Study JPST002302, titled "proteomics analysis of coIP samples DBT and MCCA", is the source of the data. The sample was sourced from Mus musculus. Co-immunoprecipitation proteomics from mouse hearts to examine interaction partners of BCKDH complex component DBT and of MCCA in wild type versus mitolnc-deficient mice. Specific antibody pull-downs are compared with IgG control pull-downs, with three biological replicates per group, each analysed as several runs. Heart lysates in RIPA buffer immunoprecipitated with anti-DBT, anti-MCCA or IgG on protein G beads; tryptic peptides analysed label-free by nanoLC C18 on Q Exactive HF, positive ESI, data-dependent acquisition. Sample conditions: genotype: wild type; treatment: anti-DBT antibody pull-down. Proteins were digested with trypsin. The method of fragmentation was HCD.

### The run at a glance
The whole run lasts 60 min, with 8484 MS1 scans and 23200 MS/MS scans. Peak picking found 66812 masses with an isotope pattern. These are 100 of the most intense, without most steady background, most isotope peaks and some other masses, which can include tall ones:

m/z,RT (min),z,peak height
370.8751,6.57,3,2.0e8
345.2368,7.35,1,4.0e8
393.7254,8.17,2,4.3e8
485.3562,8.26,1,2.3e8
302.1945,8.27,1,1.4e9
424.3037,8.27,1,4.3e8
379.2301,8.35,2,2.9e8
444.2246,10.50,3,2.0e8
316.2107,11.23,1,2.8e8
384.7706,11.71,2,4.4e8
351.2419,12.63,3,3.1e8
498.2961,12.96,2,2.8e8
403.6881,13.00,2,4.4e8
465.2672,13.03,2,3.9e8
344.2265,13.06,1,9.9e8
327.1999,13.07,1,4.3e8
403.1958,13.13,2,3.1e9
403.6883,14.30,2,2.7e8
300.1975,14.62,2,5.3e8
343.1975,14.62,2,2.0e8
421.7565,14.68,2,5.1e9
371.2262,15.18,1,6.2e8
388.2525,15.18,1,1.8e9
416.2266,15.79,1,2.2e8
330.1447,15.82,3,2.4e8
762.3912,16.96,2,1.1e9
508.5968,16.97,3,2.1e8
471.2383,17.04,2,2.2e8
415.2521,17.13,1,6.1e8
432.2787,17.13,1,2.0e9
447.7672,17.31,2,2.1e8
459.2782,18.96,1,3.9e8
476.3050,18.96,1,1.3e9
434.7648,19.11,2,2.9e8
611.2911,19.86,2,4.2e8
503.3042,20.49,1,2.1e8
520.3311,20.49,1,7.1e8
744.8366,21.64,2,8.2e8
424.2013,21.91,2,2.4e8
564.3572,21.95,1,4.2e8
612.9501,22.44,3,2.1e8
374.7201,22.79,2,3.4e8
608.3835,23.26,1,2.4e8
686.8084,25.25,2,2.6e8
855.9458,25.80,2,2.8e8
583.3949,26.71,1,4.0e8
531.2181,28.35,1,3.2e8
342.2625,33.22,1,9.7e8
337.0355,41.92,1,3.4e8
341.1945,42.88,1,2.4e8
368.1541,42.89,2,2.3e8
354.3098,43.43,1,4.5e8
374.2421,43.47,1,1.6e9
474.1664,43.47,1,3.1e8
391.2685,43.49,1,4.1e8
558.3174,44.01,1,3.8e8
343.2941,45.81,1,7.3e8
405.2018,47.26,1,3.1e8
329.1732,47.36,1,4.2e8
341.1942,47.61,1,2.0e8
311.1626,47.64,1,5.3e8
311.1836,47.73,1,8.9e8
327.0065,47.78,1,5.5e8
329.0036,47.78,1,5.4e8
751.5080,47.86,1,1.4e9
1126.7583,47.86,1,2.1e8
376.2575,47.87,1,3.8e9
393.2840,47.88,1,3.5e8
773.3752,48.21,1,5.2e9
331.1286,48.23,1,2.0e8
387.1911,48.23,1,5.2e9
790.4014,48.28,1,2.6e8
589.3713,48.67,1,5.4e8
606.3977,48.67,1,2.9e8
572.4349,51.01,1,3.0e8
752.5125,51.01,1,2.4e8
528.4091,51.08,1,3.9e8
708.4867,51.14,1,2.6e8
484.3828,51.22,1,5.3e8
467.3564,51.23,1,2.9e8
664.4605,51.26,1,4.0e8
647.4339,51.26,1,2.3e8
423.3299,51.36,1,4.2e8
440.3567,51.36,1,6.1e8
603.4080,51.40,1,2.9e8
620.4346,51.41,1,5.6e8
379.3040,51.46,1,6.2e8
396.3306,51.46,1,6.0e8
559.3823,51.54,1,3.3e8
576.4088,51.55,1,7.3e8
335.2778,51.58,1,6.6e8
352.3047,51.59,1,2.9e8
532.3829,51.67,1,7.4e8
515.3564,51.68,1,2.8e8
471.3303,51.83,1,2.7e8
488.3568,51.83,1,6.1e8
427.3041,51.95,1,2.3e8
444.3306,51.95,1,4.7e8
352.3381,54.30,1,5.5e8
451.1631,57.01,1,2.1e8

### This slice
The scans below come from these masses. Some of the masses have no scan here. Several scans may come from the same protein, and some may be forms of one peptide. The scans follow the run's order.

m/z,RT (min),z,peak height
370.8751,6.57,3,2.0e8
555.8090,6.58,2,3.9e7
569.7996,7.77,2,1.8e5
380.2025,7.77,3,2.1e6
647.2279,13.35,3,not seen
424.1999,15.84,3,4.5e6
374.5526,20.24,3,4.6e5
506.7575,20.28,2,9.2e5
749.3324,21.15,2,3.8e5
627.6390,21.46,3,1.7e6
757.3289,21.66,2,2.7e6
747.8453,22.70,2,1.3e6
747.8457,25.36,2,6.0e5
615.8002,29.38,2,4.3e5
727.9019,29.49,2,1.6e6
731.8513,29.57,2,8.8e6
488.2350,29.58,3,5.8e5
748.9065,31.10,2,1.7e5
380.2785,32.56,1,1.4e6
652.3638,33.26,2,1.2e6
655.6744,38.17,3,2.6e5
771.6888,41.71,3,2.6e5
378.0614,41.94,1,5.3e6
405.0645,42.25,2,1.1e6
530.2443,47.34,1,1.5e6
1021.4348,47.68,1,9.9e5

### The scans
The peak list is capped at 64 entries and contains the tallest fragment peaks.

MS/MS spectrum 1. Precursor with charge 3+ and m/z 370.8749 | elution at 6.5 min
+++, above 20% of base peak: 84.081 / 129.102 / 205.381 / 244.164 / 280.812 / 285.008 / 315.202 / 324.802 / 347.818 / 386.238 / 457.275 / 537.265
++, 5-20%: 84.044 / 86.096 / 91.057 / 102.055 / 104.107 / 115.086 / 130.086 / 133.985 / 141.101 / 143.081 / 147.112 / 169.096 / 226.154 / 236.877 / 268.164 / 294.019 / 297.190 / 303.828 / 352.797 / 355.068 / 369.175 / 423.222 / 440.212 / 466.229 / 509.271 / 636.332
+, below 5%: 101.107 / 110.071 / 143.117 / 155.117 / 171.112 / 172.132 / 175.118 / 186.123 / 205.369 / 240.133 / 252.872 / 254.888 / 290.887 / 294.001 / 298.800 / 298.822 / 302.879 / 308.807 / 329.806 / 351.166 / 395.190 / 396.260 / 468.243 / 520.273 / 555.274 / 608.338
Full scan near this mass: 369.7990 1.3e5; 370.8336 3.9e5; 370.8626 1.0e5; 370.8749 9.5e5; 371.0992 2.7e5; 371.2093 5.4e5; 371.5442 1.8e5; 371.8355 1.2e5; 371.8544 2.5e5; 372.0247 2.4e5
Peaks accounted for: immonium E-18 at 84.044; immonium K-17 at 84.081; immonium K at 101.107; a1 at 102.055; y1-18 at 129.102; y1-17 at 130.086; y1 at 147.112; y2-18 at 226.154; int. AAP at 240.133; y2 at 244.164; int. PAV at 268.164; y3-18 at 297.190; y3 at 315.202; b3-18 at 369.175; y4 at 386.238; int. KPAV at 396.260; y5 at 457.275; b4-18 at 466.229; b5-18 at 537.265; b5 at 555.274; b6-18 at 636.332
Likeliest peptide: EEKPAVAAAPK
Probability correct: 99%
Source protein: Alpha-crystallin B chain (Cryab, P23927)

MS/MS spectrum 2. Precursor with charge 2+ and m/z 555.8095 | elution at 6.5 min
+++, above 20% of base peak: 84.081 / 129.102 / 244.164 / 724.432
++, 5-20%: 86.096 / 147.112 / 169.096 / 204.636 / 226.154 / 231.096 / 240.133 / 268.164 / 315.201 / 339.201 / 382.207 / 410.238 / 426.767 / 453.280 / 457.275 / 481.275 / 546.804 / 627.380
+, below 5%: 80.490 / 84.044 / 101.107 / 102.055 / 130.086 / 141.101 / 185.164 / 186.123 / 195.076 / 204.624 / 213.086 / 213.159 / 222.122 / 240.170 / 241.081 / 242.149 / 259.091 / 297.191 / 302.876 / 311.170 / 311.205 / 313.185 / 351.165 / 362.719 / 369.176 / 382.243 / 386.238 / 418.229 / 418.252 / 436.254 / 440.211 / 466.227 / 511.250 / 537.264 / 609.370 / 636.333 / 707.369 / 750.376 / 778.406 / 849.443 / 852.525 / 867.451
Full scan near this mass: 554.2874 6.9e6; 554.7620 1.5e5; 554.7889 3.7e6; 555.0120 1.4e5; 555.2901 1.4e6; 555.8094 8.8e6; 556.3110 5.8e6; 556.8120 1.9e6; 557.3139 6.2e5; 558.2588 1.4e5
The same neutral mass as scan 1, in a different charge state and at about the same time. Shared peaks include that scan's y1, y2, y3, y4 and y5.
Peaks accounted for: immonium E-18 at 84.044; immonium K-17 at 84.081; immonium K at 101.107; a1 at 102.055; y1-18 at 129.102; y1-17 at 130.086; y1 at 147.112; y2-18 at 226.154; a2 at 231.096; int. AAP at 240.133; b2-18 at 241.081; int. AVA at 242.149; y2 at 244.164; b2 at 259.091; int. PAV at 268.164; y3-18 at 297.191; int. AAAP at 311.170; int. AVAA at 313.185; y3 at 315.201; int. PAVA at 339.201; y8^2 at 362.719; b3-18 at 369.176; y4 at 386.238; int. PAVAA at 410.238; y9-17^2 at 418.252; y9^2 at 426.767; y5 at 457.275; b4-18 at 466.227; int. PAVAAA at 481.275; b5-18 at 537.264; prec-18^2 at 546.804; y7 at 627.380; b6-18 at 636.333; b7-18 at 707.369; y8 at 724.432; b8-18 at 778.406; b9-18 at 849.443; y9 at 852.525; b9 at 867.451
Likeliest peptide: EEKPAVAAAPK
Probability correct: 99%
Source protein: Alpha-crystallin B chain (Cryab, P23927)

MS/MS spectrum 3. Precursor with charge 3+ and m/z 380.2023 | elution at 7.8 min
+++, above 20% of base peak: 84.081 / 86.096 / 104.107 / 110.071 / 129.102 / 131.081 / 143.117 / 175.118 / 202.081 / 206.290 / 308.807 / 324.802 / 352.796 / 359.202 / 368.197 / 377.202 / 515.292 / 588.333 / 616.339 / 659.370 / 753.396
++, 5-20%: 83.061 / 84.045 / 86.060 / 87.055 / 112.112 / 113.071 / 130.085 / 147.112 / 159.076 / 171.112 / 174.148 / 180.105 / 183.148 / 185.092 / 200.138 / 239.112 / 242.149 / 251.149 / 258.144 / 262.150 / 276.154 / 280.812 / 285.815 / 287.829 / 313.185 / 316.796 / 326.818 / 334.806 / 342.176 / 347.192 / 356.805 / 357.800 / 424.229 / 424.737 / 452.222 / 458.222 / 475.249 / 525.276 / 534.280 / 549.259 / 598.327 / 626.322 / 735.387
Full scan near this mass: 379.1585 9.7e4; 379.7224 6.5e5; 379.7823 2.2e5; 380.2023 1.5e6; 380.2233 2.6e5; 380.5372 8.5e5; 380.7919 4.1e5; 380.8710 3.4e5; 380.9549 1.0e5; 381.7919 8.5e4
Peaks accounted for: immonium L/I at 86.096; immonium N at 87.055; immonium H at 110.071; a2 at 131.081; b2 at 159.076; y1 at 175.118; y3^2 at 180.105; int. PS at 185.092; int. SN at 202.081; int. HT at 239.112; int. LH at 251.149; int. TGV at 258.144; y2 at 262.150; y3-17 at 342.176; y3 at 359.202; y7^2 at 377.202; y8-18^2 at 424.737; int. SNLH at 452.222; y5 at 515.292; y10-18^2 at 525.276; y10^2 at 534.280; y6-18 at 598.327; y6 at 616.339; y7-18 at 735.387; y7 at 753.396
Likeliest peptide: ASNLHTGVPSR
Probability correct: 99%
Source protein: Immunoglobulin kappa chain variable 15-103 (Igkv15-103, A0A140T8P3)

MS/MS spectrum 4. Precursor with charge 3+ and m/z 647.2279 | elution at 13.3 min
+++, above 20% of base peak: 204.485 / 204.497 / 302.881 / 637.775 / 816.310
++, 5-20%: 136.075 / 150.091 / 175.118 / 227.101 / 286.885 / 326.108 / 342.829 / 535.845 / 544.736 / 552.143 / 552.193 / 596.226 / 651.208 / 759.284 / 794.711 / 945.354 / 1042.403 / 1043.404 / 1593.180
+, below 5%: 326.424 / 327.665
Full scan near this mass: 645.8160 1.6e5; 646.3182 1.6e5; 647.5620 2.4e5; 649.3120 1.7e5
Peaks accounted for: immonium Y at 136.075; y1 at 175.118; b4 at 552.143; y4 at 596.226; b5 at 651.208; y5 at 759.284; y6 at 816.310; y7 at 945.354; y8 at 1042.403; y8 13C at 1043.404
Likeliest peptide: C[Carbamidomethyl]DM[Oxidation]EVSC[Carbamidomethyl]PEGYTC[Carbamidomethyl]C[Carbamidomethyl]R
Probability correct: 99%
Source protein: Progranulin (Grn, P28798)

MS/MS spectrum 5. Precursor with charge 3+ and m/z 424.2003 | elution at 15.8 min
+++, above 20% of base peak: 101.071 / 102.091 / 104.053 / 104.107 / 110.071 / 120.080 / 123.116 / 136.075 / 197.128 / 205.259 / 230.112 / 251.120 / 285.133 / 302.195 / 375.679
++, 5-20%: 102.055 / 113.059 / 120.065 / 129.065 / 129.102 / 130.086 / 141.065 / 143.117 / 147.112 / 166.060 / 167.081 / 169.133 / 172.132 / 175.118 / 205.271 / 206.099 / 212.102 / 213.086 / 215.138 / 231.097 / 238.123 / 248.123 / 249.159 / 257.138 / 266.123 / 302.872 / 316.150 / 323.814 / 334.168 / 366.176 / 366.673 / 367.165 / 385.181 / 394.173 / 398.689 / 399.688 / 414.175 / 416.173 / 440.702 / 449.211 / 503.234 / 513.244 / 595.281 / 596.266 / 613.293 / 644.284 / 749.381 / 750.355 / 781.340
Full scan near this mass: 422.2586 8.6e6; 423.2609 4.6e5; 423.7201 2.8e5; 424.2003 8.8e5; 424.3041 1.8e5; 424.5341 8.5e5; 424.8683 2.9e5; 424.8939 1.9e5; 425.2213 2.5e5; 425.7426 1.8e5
Peaks accounted for: immonium Q at 101.071; a1 at 102.055; immonium M at 104.053; immonium H at 110.071; y1 at 120.065; immonium F at 120.080; a2 at 215.138; y2-18 at 230.112; y2-17 at 231.097; y2 at 248.123; int. HEV at 366.176; y6-18^2 at 366.673; y6-17^2 at 367.165; y6^2 at 375.679; y3 at 385.181; b6^2 at 394.173; int. FHE at 414.175; int. MFH at 416.173; y7-17^2 at 440.702; y7^2 at 449.211; b4-18 at 503.234; int. FHEV at 513.244; y5-18 at 595.281; y5-17 at 596.266; y5 at 613.293; y6 at 750.355
Likeliest peptide: ELMFHEVHQT
Probability correct: 99%
Source protein: Coenzyme Q-binding protein COQ10 homolog B, mitochondrial (Coq10a, E9Q3H6)

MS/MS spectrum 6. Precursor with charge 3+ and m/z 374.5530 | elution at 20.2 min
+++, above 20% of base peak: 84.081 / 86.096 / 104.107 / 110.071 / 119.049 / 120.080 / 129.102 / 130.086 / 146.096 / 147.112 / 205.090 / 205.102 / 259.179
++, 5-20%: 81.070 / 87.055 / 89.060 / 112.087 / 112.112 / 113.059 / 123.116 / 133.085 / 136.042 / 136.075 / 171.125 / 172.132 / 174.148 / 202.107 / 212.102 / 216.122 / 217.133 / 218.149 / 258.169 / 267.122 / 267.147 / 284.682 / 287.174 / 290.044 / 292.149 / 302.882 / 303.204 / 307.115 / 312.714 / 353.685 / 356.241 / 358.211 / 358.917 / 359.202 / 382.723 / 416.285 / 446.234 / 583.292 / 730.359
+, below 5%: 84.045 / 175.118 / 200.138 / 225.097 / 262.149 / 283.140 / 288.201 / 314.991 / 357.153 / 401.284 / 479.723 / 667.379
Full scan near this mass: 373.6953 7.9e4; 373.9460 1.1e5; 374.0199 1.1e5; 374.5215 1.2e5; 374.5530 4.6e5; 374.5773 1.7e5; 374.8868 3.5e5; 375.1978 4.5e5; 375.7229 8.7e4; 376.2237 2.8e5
Peaks accounted for: immonium K-17 at 84.081; immonium L/I at 86.096; immonium N at 87.055; immonium H at 110.071; a1 at 112.112; immonium F at 120.080; y1-18 at 129.102; y1-17 at 130.086; y1 at 147.112; y2-18 at 200.138; y2 at 218.149; a2 at 259.179; int. APN at 283.140; b2 at 287.174; b6^2 at 353.685; b3 at 358.211; y7^2 at 382.723; y4 at 416.285; y6 at 667.379
Likeliest peptide: [Delta:H(2)C(2)]-IFAPNHVVAK
Probability correct: 65%
Competing matches: other 35%
Source protein: Large ribosomal subunit protein eL20 (Rpl18a, P62717), if the peptide is right

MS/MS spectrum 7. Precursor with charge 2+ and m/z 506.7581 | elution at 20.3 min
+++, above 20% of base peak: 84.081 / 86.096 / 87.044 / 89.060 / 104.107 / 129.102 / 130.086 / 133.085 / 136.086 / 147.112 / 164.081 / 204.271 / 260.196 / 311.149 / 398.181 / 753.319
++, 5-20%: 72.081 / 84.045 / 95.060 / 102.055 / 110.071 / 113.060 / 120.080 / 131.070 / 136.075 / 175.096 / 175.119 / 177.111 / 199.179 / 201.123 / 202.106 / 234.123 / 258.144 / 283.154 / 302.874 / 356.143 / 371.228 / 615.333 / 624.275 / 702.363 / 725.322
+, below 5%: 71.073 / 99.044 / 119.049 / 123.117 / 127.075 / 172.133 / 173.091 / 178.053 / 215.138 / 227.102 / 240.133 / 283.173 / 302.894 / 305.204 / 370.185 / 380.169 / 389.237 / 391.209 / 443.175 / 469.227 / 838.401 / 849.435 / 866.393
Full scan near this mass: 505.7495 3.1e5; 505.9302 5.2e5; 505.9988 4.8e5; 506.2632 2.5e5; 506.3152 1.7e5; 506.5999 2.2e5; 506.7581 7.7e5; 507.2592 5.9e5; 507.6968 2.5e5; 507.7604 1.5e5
Peaks accounted for: immonium E-18 at 84.045; immonium K-17 at 84.081; immonium L/I at 86.096; immonium E at 102.055; immonium H at 110.071; immonium F at 120.080; y1-18 at 129.102; y1-17 at 130.086; a1 at 136.086; y1 at 147.112; b1 at 164.081; int. PE at 227.102; y2 at 260.196; a2 at 283.154; b2 at 311.149; int. PEE at 356.143; a3 at 370.185; y3-18 at 371.228; b3-18 at 380.169; y3 at 389.237; b3 at 398.181; int. SPEE at 443.175; int. PEEL at 469.227; y5 at 615.333; b5 at 624.275; y6 at 702.363; a6 at 725.322; b6 at 753.319; a7 at 838.401; y7 at 849.435; b7 at 866.393
Likeliest peptide: [Delta:H(2)C(2)]-HFSPEELK
Probability correct: 85%
Competing matches: other 15%
Source protein: Alpha-crystallin B chain (Cryab, P23927)

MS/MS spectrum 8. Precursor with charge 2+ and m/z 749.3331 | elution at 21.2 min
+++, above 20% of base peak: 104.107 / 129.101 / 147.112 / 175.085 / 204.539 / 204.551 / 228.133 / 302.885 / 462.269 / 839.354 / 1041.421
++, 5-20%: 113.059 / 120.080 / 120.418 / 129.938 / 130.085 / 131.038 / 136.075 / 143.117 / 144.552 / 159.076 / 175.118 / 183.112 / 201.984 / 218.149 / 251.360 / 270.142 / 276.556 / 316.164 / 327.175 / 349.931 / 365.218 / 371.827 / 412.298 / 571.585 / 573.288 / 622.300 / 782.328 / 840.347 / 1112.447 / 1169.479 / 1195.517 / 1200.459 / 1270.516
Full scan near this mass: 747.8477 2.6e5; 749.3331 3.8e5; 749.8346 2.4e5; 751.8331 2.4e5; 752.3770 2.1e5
Peaks accounted for: immonium F at 120.080; y1-18 at 129.101; y1-17 at 130.085; y1 at 147.112; y2 at 218.149; b2 at 228.133; int. PFA at 316.164; y3 at 365.218; y4 at 462.269; y5 at 622.300; y6 at 782.328; y7 at 839.354; y8 at 1041.421; y10 at 1169.479; y11 at 1270.516
Likeliest peptide: LNTGAW[Oxidation]GC[Carbamidomethyl]C[Carbamidomethyl]PFAK
Probability correct: 90%
Source protein: Progranulin (Grn, P28798)

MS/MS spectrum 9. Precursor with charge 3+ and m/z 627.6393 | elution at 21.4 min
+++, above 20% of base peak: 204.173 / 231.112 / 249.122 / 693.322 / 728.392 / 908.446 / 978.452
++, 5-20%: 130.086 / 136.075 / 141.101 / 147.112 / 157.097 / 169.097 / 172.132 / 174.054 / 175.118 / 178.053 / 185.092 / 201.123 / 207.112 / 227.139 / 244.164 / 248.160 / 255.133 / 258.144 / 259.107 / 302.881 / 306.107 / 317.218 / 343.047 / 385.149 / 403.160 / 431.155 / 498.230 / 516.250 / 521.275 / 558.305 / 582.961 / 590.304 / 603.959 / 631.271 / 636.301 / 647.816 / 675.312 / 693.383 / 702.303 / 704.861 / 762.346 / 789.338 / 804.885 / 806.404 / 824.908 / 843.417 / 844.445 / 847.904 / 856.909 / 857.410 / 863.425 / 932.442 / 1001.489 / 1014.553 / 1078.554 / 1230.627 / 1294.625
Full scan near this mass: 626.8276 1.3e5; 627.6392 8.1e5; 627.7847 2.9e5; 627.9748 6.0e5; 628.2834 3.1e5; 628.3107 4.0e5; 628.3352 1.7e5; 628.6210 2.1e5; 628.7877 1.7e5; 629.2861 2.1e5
Peaks accounted for: y1-17 at 130.086; a2 at 141.101; y1 at 147.112; b2 at 169.097; y2-18 at 258.144; y10-64^2 at 558.305; y10^2 at 590.304; y15^3 at 603.959; y11^2 at 647.816; b6 at 702.303; y13-17^2 at 804.885; y14-64^2 at 824.908; y7-64 at 844.445; y14-18^2 at 847.904; y14^2 at 856.909; y14^2 13C at 857.410; y7 at 908.446; y9-64 at 1014.553; y9 at 1078.554; y11-64 at 1230.627; y11 at 1294.625
Likeliest peptide: APSW[Dioxidation]IDTGLSEM[Oxidation]RLEK
Probability correct: 40%
Competing matches: other 60%
Source protein: Alpha-crystallin B chain (Cryab, P23927), if the peptide is right

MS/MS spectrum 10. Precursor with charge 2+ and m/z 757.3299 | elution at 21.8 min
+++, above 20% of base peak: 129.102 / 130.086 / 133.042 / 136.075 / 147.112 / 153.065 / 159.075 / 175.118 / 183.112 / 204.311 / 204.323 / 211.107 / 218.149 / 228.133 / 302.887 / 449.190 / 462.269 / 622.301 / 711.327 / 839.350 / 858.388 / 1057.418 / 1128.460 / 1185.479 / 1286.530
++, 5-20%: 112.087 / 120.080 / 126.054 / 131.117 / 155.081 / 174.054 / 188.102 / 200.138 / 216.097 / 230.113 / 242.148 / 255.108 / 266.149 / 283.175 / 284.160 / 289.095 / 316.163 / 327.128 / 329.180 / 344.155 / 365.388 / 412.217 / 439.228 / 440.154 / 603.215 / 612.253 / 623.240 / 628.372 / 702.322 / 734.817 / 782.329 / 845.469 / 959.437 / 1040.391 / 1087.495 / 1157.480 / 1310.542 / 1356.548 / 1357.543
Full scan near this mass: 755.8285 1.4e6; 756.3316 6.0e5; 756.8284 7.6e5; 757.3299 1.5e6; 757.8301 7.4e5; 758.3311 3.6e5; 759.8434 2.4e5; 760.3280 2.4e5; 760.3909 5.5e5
Against scan 8, the neutral mass is about 15.99 Da heavier. Recurring here: that scan's b2, y1, y2, y4, y5, y6 and y7. Moved by the same mass: that scan's y8 to 1057.418, y10 to 1185.479, y11 to 1286.530.
Peaks accounted for: immonium F at 120.080; y1-18 at 129.102; y1-17 at 130.086; immonium C(cam) at 133.042; y1 at 147.112; int. TG at 159.075; int. NT-28 at 188.102; a2 at 200.138; b2-17 at 211.107; int. NT at 216.097; y2 at 218.149; b2 at 228.133; int. TGA at 230.113; int. PFA at 316.163; b3 at 329.180; int. NTGA at 344.155; b5-18 at 439.228; y4 at 462.269; y5 at 622.301; y6 at 782.329; y7 at 839.350; y8-17 at 1040.391; y8 at 1057.418; y9 at 1128.460; y10 at 1185.479; y11 at 1286.530
Likeliest peptide: LNTGAW[Dioxidation]GC[Carbamidomethyl]C[Carbamidomethyl]PFAK
Probability correct: 90%
Source protein: Progranulin (Grn, P28798)

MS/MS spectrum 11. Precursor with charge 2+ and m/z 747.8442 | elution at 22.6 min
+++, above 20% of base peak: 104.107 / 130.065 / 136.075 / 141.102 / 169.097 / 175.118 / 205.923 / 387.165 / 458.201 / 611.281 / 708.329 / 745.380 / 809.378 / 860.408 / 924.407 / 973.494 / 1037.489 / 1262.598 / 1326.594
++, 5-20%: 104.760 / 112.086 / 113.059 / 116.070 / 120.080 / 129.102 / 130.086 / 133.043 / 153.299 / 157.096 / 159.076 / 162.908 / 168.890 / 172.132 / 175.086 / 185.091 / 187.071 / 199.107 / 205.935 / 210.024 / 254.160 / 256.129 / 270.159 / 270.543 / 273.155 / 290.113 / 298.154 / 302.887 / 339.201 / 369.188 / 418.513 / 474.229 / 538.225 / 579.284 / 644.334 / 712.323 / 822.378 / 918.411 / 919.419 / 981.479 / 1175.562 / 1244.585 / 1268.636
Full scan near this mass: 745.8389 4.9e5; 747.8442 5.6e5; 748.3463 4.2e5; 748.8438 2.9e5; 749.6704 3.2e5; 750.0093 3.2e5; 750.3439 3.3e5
Peaks accounted for: immonium R-17 at 112.086; a2 at 141.102; b2 at 169.097; y1 at 175.118; b3 at 256.129; int. PSW[Oxidation] at 387.165; b4 at 458.201; y4-64 at 474.229; y4 at 538.225; y10-18^2 at 611.281; y6-64 at 644.334; y6 at 708.329; y12^2 at 712.323; y7-64 at 745.380; y7 at 809.378; y8-64 at 860.408; y8 at 924.407; y9-64 at 973.494; y9 at 1037.489; y10-64 at 1175.562; y11-64 at 1262.598; y11 at 1326.594
Likeliest peptide: APSW[Oxidation]IDTGLSEM[Oxidation]R
Probability correct: 90%
Source protein: Alpha-crystallin B chain (Cryab, P23927)

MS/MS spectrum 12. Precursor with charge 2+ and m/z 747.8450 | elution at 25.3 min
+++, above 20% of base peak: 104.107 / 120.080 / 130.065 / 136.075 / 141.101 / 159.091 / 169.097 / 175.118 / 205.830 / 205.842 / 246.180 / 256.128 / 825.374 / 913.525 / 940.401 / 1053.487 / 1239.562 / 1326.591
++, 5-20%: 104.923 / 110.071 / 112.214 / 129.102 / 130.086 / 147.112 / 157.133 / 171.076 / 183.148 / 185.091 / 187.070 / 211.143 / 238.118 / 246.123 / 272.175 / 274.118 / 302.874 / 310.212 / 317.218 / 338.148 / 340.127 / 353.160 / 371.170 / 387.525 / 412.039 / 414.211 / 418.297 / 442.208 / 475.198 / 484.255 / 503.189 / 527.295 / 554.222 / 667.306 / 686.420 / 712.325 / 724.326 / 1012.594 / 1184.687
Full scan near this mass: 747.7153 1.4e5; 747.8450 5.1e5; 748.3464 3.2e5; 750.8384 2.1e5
Same precursor as scan 11, but 3 min later. A modification may sit on another residue here, which would move the fragments between the two sites. The peaks in common include that scan's b2, b3, y1, y11 and y12^2.
Peaks accounted for: a2 at 141.101; immonium W at 159.091; b2 at 169.097; y1 at 175.118; int. PS at 185.091; b3-18 at 238.118; int. SW-28 at 246.123; b3 at 256.128; int. SW at 274.118; y2 at 338.148; int. PSW-18 at 353.160; int. PSW at 371.170; a4 at 414.211; b4 at 442.208; int. PSWI at 484.255; y4 at 554.222; y5 at 667.306; y12^2 at 712.325; y6 at 724.326; y7 at 825.374; y8 at 940.401; y9 at 1053.487; y10 at 1239.562; y11 at 1326.591
Likeliest peptide: APSWIDTGLSEM[Dioxidation]R
Probability correct: 90%
Source protein: Alpha-crystallin B chain (Cryab, P23927)

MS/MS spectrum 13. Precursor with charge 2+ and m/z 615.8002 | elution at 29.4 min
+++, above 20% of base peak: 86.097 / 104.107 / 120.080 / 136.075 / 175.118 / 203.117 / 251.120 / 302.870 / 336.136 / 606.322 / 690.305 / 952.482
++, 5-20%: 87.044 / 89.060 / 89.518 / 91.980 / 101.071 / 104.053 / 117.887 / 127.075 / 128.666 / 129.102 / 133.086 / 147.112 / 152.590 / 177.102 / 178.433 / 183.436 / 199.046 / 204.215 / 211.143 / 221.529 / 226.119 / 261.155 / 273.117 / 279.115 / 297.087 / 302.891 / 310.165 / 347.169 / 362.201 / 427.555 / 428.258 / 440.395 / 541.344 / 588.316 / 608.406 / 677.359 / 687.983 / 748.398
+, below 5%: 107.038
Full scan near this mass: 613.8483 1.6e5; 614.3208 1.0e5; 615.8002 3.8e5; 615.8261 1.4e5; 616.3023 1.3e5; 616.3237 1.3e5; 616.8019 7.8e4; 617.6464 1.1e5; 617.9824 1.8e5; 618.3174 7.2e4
Peaks accounted for: immonium M at 104.053; immonium F at 120.080; y1-18 at 129.102; y1 at 147.112; a2 at 251.120; y2 at 261.155; b2 at 279.115; b3 at 336.136; int. GFAA at 347.169; y3 at 362.201; y5-18 at 588.316; y5 at 606.322; y6 at 677.359; y7 at 748.398; y9 at 952.482
Likeliest peptide: FMGFAAPFTNK
Probability correct: 99%
Source protein: Coenzyme Q-binding protein COQ10 homolog B, mitochondrial (Coq10a, E9Q3H6)

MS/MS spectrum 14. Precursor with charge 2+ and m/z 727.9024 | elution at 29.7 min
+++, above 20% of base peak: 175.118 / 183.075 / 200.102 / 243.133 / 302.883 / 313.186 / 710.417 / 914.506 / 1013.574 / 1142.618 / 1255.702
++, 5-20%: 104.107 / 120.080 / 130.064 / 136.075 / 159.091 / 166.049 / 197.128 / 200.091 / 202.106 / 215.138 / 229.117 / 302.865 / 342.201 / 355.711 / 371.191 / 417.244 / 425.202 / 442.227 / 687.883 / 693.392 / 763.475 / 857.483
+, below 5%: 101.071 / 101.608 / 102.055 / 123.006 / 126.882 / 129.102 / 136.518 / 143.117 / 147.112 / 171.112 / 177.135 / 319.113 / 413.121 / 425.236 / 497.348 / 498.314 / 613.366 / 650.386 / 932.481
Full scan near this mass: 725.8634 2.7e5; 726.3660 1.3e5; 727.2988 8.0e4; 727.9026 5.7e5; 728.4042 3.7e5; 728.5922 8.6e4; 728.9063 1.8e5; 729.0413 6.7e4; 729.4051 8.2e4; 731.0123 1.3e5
Peaks accounted for: immonium Q at 101.071; immonium E at 102.055; immonium F at 120.080; y1 at 175.118; b2-17 at 183.075; int. PV at 197.128; b2 at 200.102; int. LE-28 at 215.138; int. EV at 229.117; int. LE at 243.133; b3 at 313.186; int. LEV at 342.201; y6^2 at 355.711; int. QLE at 371.191; y3 at 417.244; b4-17 at 425.202; b4 at 442.227; y5 at 613.366; y6-17 at 693.392; y6 at 710.417; y7 at 857.483; y8 at 914.506; y9 at 1013.574; y10 at 1142.618; y11 at 1255.702
Likeliest peptide: AQLEVGFPPVLER
Probability correct: 99%
Source protein: Coenzyme Q-binding protein COQ10 homolog B, mitochondrial (Coq10a, E9Q3H6)

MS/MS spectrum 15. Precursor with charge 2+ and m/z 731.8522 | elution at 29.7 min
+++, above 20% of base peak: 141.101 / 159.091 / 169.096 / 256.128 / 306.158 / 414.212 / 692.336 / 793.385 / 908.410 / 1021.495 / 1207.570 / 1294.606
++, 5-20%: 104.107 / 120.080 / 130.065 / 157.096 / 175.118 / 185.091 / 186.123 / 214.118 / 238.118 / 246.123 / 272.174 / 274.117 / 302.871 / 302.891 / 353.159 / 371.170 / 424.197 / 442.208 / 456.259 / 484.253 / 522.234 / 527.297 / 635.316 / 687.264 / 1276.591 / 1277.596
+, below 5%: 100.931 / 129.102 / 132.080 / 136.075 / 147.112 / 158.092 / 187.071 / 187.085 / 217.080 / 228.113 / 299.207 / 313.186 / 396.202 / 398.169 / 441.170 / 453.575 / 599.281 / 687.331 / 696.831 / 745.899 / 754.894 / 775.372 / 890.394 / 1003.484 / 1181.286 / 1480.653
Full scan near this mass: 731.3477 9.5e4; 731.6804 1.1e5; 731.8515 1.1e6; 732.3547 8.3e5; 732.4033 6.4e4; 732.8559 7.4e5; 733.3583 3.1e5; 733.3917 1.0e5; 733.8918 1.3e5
Compared with scan 11, the neutral mass is about 31.98 Da lighter. Shared peaks include scan 11's b2, b3 and y1. Shifted by that mass: that scan's y11 to 1294.606.
Peaks accounted for: a2 at 141.101; int. PS-28 at 157.096; y1-17 at 158.092; immonium W at 159.091; b2 at 169.096; y1 at 175.118; int. PS at 185.091; int. DT at 217.080; b3-18 at 238.118; int. SW-28 at 246.123; b3 at 256.128; int. SW at 274.117; y2 at 306.158; int. PSW-18 at 353.159; int. PSW at 371.170; a4 at 414.212; b4-18 at 424.197; b4 at 442.208; int. PSWI at 484.253; y4 at 522.234; int. PSWID at 599.281; y5 at 635.316; y12-18^2 at 687.331; y6 at 692.336; y7-18 at 775.372; y7 at 793.385; y8-18 at 890.394; y8 at 908.410; y9-18 at 1003.484; y9 at 1021.495; y10 at 1207.570; y11-18 at 1276.591; y11-18 13C at 1277.596; y11 at 1294.606
Likeliest peptide: APSWIDTGLSEMR
Probability correct: 99%
Source protein: Alpha-crystallin B chain (Cryab, P23927)

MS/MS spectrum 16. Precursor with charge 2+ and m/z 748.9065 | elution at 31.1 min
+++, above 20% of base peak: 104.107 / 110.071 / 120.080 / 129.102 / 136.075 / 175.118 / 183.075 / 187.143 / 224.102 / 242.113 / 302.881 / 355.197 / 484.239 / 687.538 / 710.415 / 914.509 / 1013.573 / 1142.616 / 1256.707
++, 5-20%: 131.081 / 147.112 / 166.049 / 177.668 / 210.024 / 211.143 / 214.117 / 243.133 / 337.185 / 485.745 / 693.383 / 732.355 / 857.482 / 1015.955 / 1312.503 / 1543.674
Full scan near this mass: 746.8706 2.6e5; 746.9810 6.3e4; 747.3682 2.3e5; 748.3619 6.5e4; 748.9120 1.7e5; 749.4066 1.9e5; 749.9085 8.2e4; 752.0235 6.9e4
Against scan 14, this peptide measures about 42.01 Da heavier. Recurring here: scan 14's y1, y6, y7, y8, y9 and y10. Moved by the same mass: that scan's b2 to 242.113, b3 to 355.197, b4 to 484.239.
Peaks accounted for: immonium F at 120.080; y1 at 175.118; a2 at 214.117; b2-18 at 224.102; b2 at 242.113; int. LE at 243.133; b3-18 at 337.185; b3 at 355.197; b4 at 484.239; y6-17 at 693.383; y6 at 710.415; y7 at 857.482; y8 at 914.509; y9 at 1013.573; y10 at 1142.616
Likeliest peptide: [Acetyl]-AQLEVGFPPVLER
Probability correct: 80%
Competing matches: other 20%
Source protein: Coenzyme Q-binding protein COQ10 homolog B, mitochondrial (Coq10a, E9Q3H6), if the peptide is right

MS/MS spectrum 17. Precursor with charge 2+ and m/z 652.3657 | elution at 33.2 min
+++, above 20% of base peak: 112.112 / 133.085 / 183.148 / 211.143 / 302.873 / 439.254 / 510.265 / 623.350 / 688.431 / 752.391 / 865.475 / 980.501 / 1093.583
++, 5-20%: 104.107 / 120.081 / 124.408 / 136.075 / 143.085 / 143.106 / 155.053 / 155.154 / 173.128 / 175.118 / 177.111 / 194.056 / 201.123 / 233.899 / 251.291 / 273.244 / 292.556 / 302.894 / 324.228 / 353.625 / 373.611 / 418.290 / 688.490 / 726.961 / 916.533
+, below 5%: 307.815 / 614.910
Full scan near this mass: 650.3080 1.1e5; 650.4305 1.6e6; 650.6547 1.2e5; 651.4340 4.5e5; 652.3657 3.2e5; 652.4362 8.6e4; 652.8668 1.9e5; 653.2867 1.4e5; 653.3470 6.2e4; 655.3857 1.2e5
Peaks accounted for: a1 at 112.112; immonium Y at 136.075; y1 at 175.118; a2 at 183.148; b2 at 211.143; b3 at 324.228; b4 at 439.254; y4 at 510.265; y5 at 623.350; y6 at 752.391; y7 at 865.475; y8 at 980.501; y9 at 1093.583
Likeliest peptide: [Delta:H(2)C(2)]-LALDIEIATYR
Probability correct: 40%
Competing matches: [Delta:H(2)C(2)]-LALDLEIATYR 40%; other 20%
I/L variants: identical fragment masses.
Source protein: Keratin, type II cuticular Hb5 (Krt85, Q9Z2T6) (or a close relative), a common contaminant

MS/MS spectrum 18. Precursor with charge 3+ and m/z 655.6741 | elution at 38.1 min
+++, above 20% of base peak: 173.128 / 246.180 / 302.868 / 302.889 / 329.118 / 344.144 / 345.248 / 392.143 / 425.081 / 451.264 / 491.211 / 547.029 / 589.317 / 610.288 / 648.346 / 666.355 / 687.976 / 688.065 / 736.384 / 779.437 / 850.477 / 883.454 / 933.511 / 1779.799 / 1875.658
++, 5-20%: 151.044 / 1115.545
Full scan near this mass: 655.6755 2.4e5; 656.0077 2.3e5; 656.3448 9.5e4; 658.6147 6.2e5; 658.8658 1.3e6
Peaks accounted for: y3^2 at 173.128; y2 at 246.180; int. DEV at 344.144; y3 at 345.248; int. FDE at 392.143; b4 at 451.264; int. FDEV at 491.211; y5 at 589.317; b6-18 at 648.346; b6 at 666.355; y6 at 736.384; b7 at 779.437; b8 at 850.477; y7 at 883.454; b9-18 at 933.511; y9 at 1115.545
Likeliest peptide: SLLHSQLATMFFDEVVK
Probability correct: 99%
Source protein: Coenzyme Q-binding protein COQ10 homolog B, mitochondrial (Coq10a, E9Q3H6)

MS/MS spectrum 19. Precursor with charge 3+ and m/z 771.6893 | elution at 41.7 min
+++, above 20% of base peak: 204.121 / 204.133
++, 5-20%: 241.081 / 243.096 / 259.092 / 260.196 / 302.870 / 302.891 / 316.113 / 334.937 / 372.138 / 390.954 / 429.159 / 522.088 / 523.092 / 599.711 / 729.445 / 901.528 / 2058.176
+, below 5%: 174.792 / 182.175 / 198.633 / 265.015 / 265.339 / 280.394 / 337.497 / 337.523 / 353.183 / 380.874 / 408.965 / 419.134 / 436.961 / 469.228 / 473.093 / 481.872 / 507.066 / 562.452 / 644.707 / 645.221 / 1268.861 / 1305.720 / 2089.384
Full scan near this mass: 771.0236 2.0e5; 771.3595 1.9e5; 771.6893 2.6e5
Peaks accounted for: none made
Likeliest peptide: no confident match

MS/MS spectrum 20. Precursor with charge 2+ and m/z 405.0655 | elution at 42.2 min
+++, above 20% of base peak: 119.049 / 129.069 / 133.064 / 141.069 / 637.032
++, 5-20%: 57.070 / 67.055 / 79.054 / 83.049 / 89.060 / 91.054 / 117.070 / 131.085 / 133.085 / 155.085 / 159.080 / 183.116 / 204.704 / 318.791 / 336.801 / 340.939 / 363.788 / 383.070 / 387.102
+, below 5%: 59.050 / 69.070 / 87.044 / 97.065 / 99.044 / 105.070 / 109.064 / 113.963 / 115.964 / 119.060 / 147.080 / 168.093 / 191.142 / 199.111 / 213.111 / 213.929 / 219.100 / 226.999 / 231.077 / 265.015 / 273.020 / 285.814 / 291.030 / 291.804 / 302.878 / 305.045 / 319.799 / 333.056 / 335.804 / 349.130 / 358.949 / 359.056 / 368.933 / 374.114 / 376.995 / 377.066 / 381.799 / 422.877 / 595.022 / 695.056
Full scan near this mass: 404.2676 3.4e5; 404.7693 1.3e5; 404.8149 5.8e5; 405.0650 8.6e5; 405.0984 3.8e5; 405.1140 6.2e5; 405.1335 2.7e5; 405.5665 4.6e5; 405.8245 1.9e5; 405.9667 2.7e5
Peaks accounted for: none made
Likeliest peptide: no peptide assigned

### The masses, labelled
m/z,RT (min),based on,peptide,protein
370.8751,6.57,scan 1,EEKPAVAAAPK,Cryab
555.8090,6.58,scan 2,EEKPAVAAAPK,Cryab
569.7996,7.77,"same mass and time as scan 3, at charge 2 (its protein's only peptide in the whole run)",ASNLHTGVPSR,Igkv15-103 (rests on one peptide)
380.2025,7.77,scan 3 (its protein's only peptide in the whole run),ASNLHTGVPSR,Igkv15-103 (rests on one peptide)
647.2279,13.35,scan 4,C[Carbamidomethyl]DM[Oxidation]EVSC[Carbamidomethyl]PEGYTC[Carbamidomethyl]C[Carbamidomethyl]R,Grn
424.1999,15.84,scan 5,ELMFHEVHQT,Coq10a
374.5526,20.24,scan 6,[Delta:H(2)C(2)]-IFAPNHVVAK (uncertain),"Rpl18a, if the peptide is right"
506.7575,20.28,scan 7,[Delta:H(2)C(2)]-HFSPEELK,Cryab
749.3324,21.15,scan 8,LNTGAW[Oxidation]GC[Carbamidomethyl]C[Carbamidomethyl]PFAK,Grn
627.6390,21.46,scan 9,APSW[Dioxidation]IDTGLSEM[Oxidation]RLEK (only a guess),"Cryab, if the peptide is right"
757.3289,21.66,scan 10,LNTGAW[Dioxidation]GC[Carbamidomethyl]C[Carbamidomethyl]PFAK,Grn
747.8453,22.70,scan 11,APSW[Oxidation]IDTGLSEM[Oxidation]R,Cryab
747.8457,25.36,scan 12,APSWIDTGLSEM[Dioxidation]R,Cryab
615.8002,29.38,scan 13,FMGFAAPFTNK,Coq10a
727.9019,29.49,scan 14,AQLEVGFPPVLER,Coq10a
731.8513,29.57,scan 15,APSWIDTGLSEMR,Cryab
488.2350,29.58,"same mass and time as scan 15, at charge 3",APSWIDTGLSEMR,Cryab
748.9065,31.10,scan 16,[Acetyl]-AQLEVGFPPVLER (uncertain),"Coq10a, if the peptide is right"
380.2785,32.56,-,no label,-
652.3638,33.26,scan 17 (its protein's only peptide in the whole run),[Delta:H(2)C(2)]-LALDIEIATYR (I or L uncertain),"Krt85 (or a close relative), a contaminant (rests on one peptide)"
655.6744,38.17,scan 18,SLLHSQLATMFFDEVVK,Coq10a
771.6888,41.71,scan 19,no label,-
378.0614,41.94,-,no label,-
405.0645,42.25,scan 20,no label,-
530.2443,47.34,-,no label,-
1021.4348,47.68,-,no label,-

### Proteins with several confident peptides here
- Scans 1, 2, 7, 11, 12 and 15: 3 peptides of Alpha-crystallin B chain (Cryab, P23927). These scans cover residues 57-69, 83-90 and 164-174 of its 175 residues. Scan 9 may belong here too.
- Scans 4, 8 and 10: 2 peptides of Progranulin (Grn, P28798). These scans cover residues 282-309 of its 589 residues.
- Scans 5, 13, 14 and 18: 4 peptides of Coenzyme Q-binding protein COQ10 homolog B, mitochondrial (Coq10a, E9Q3H6). These scans cover residues 75-85, 144-156, 211-227 and 250-259 of its 259 residues. Scan 16 may belong here too.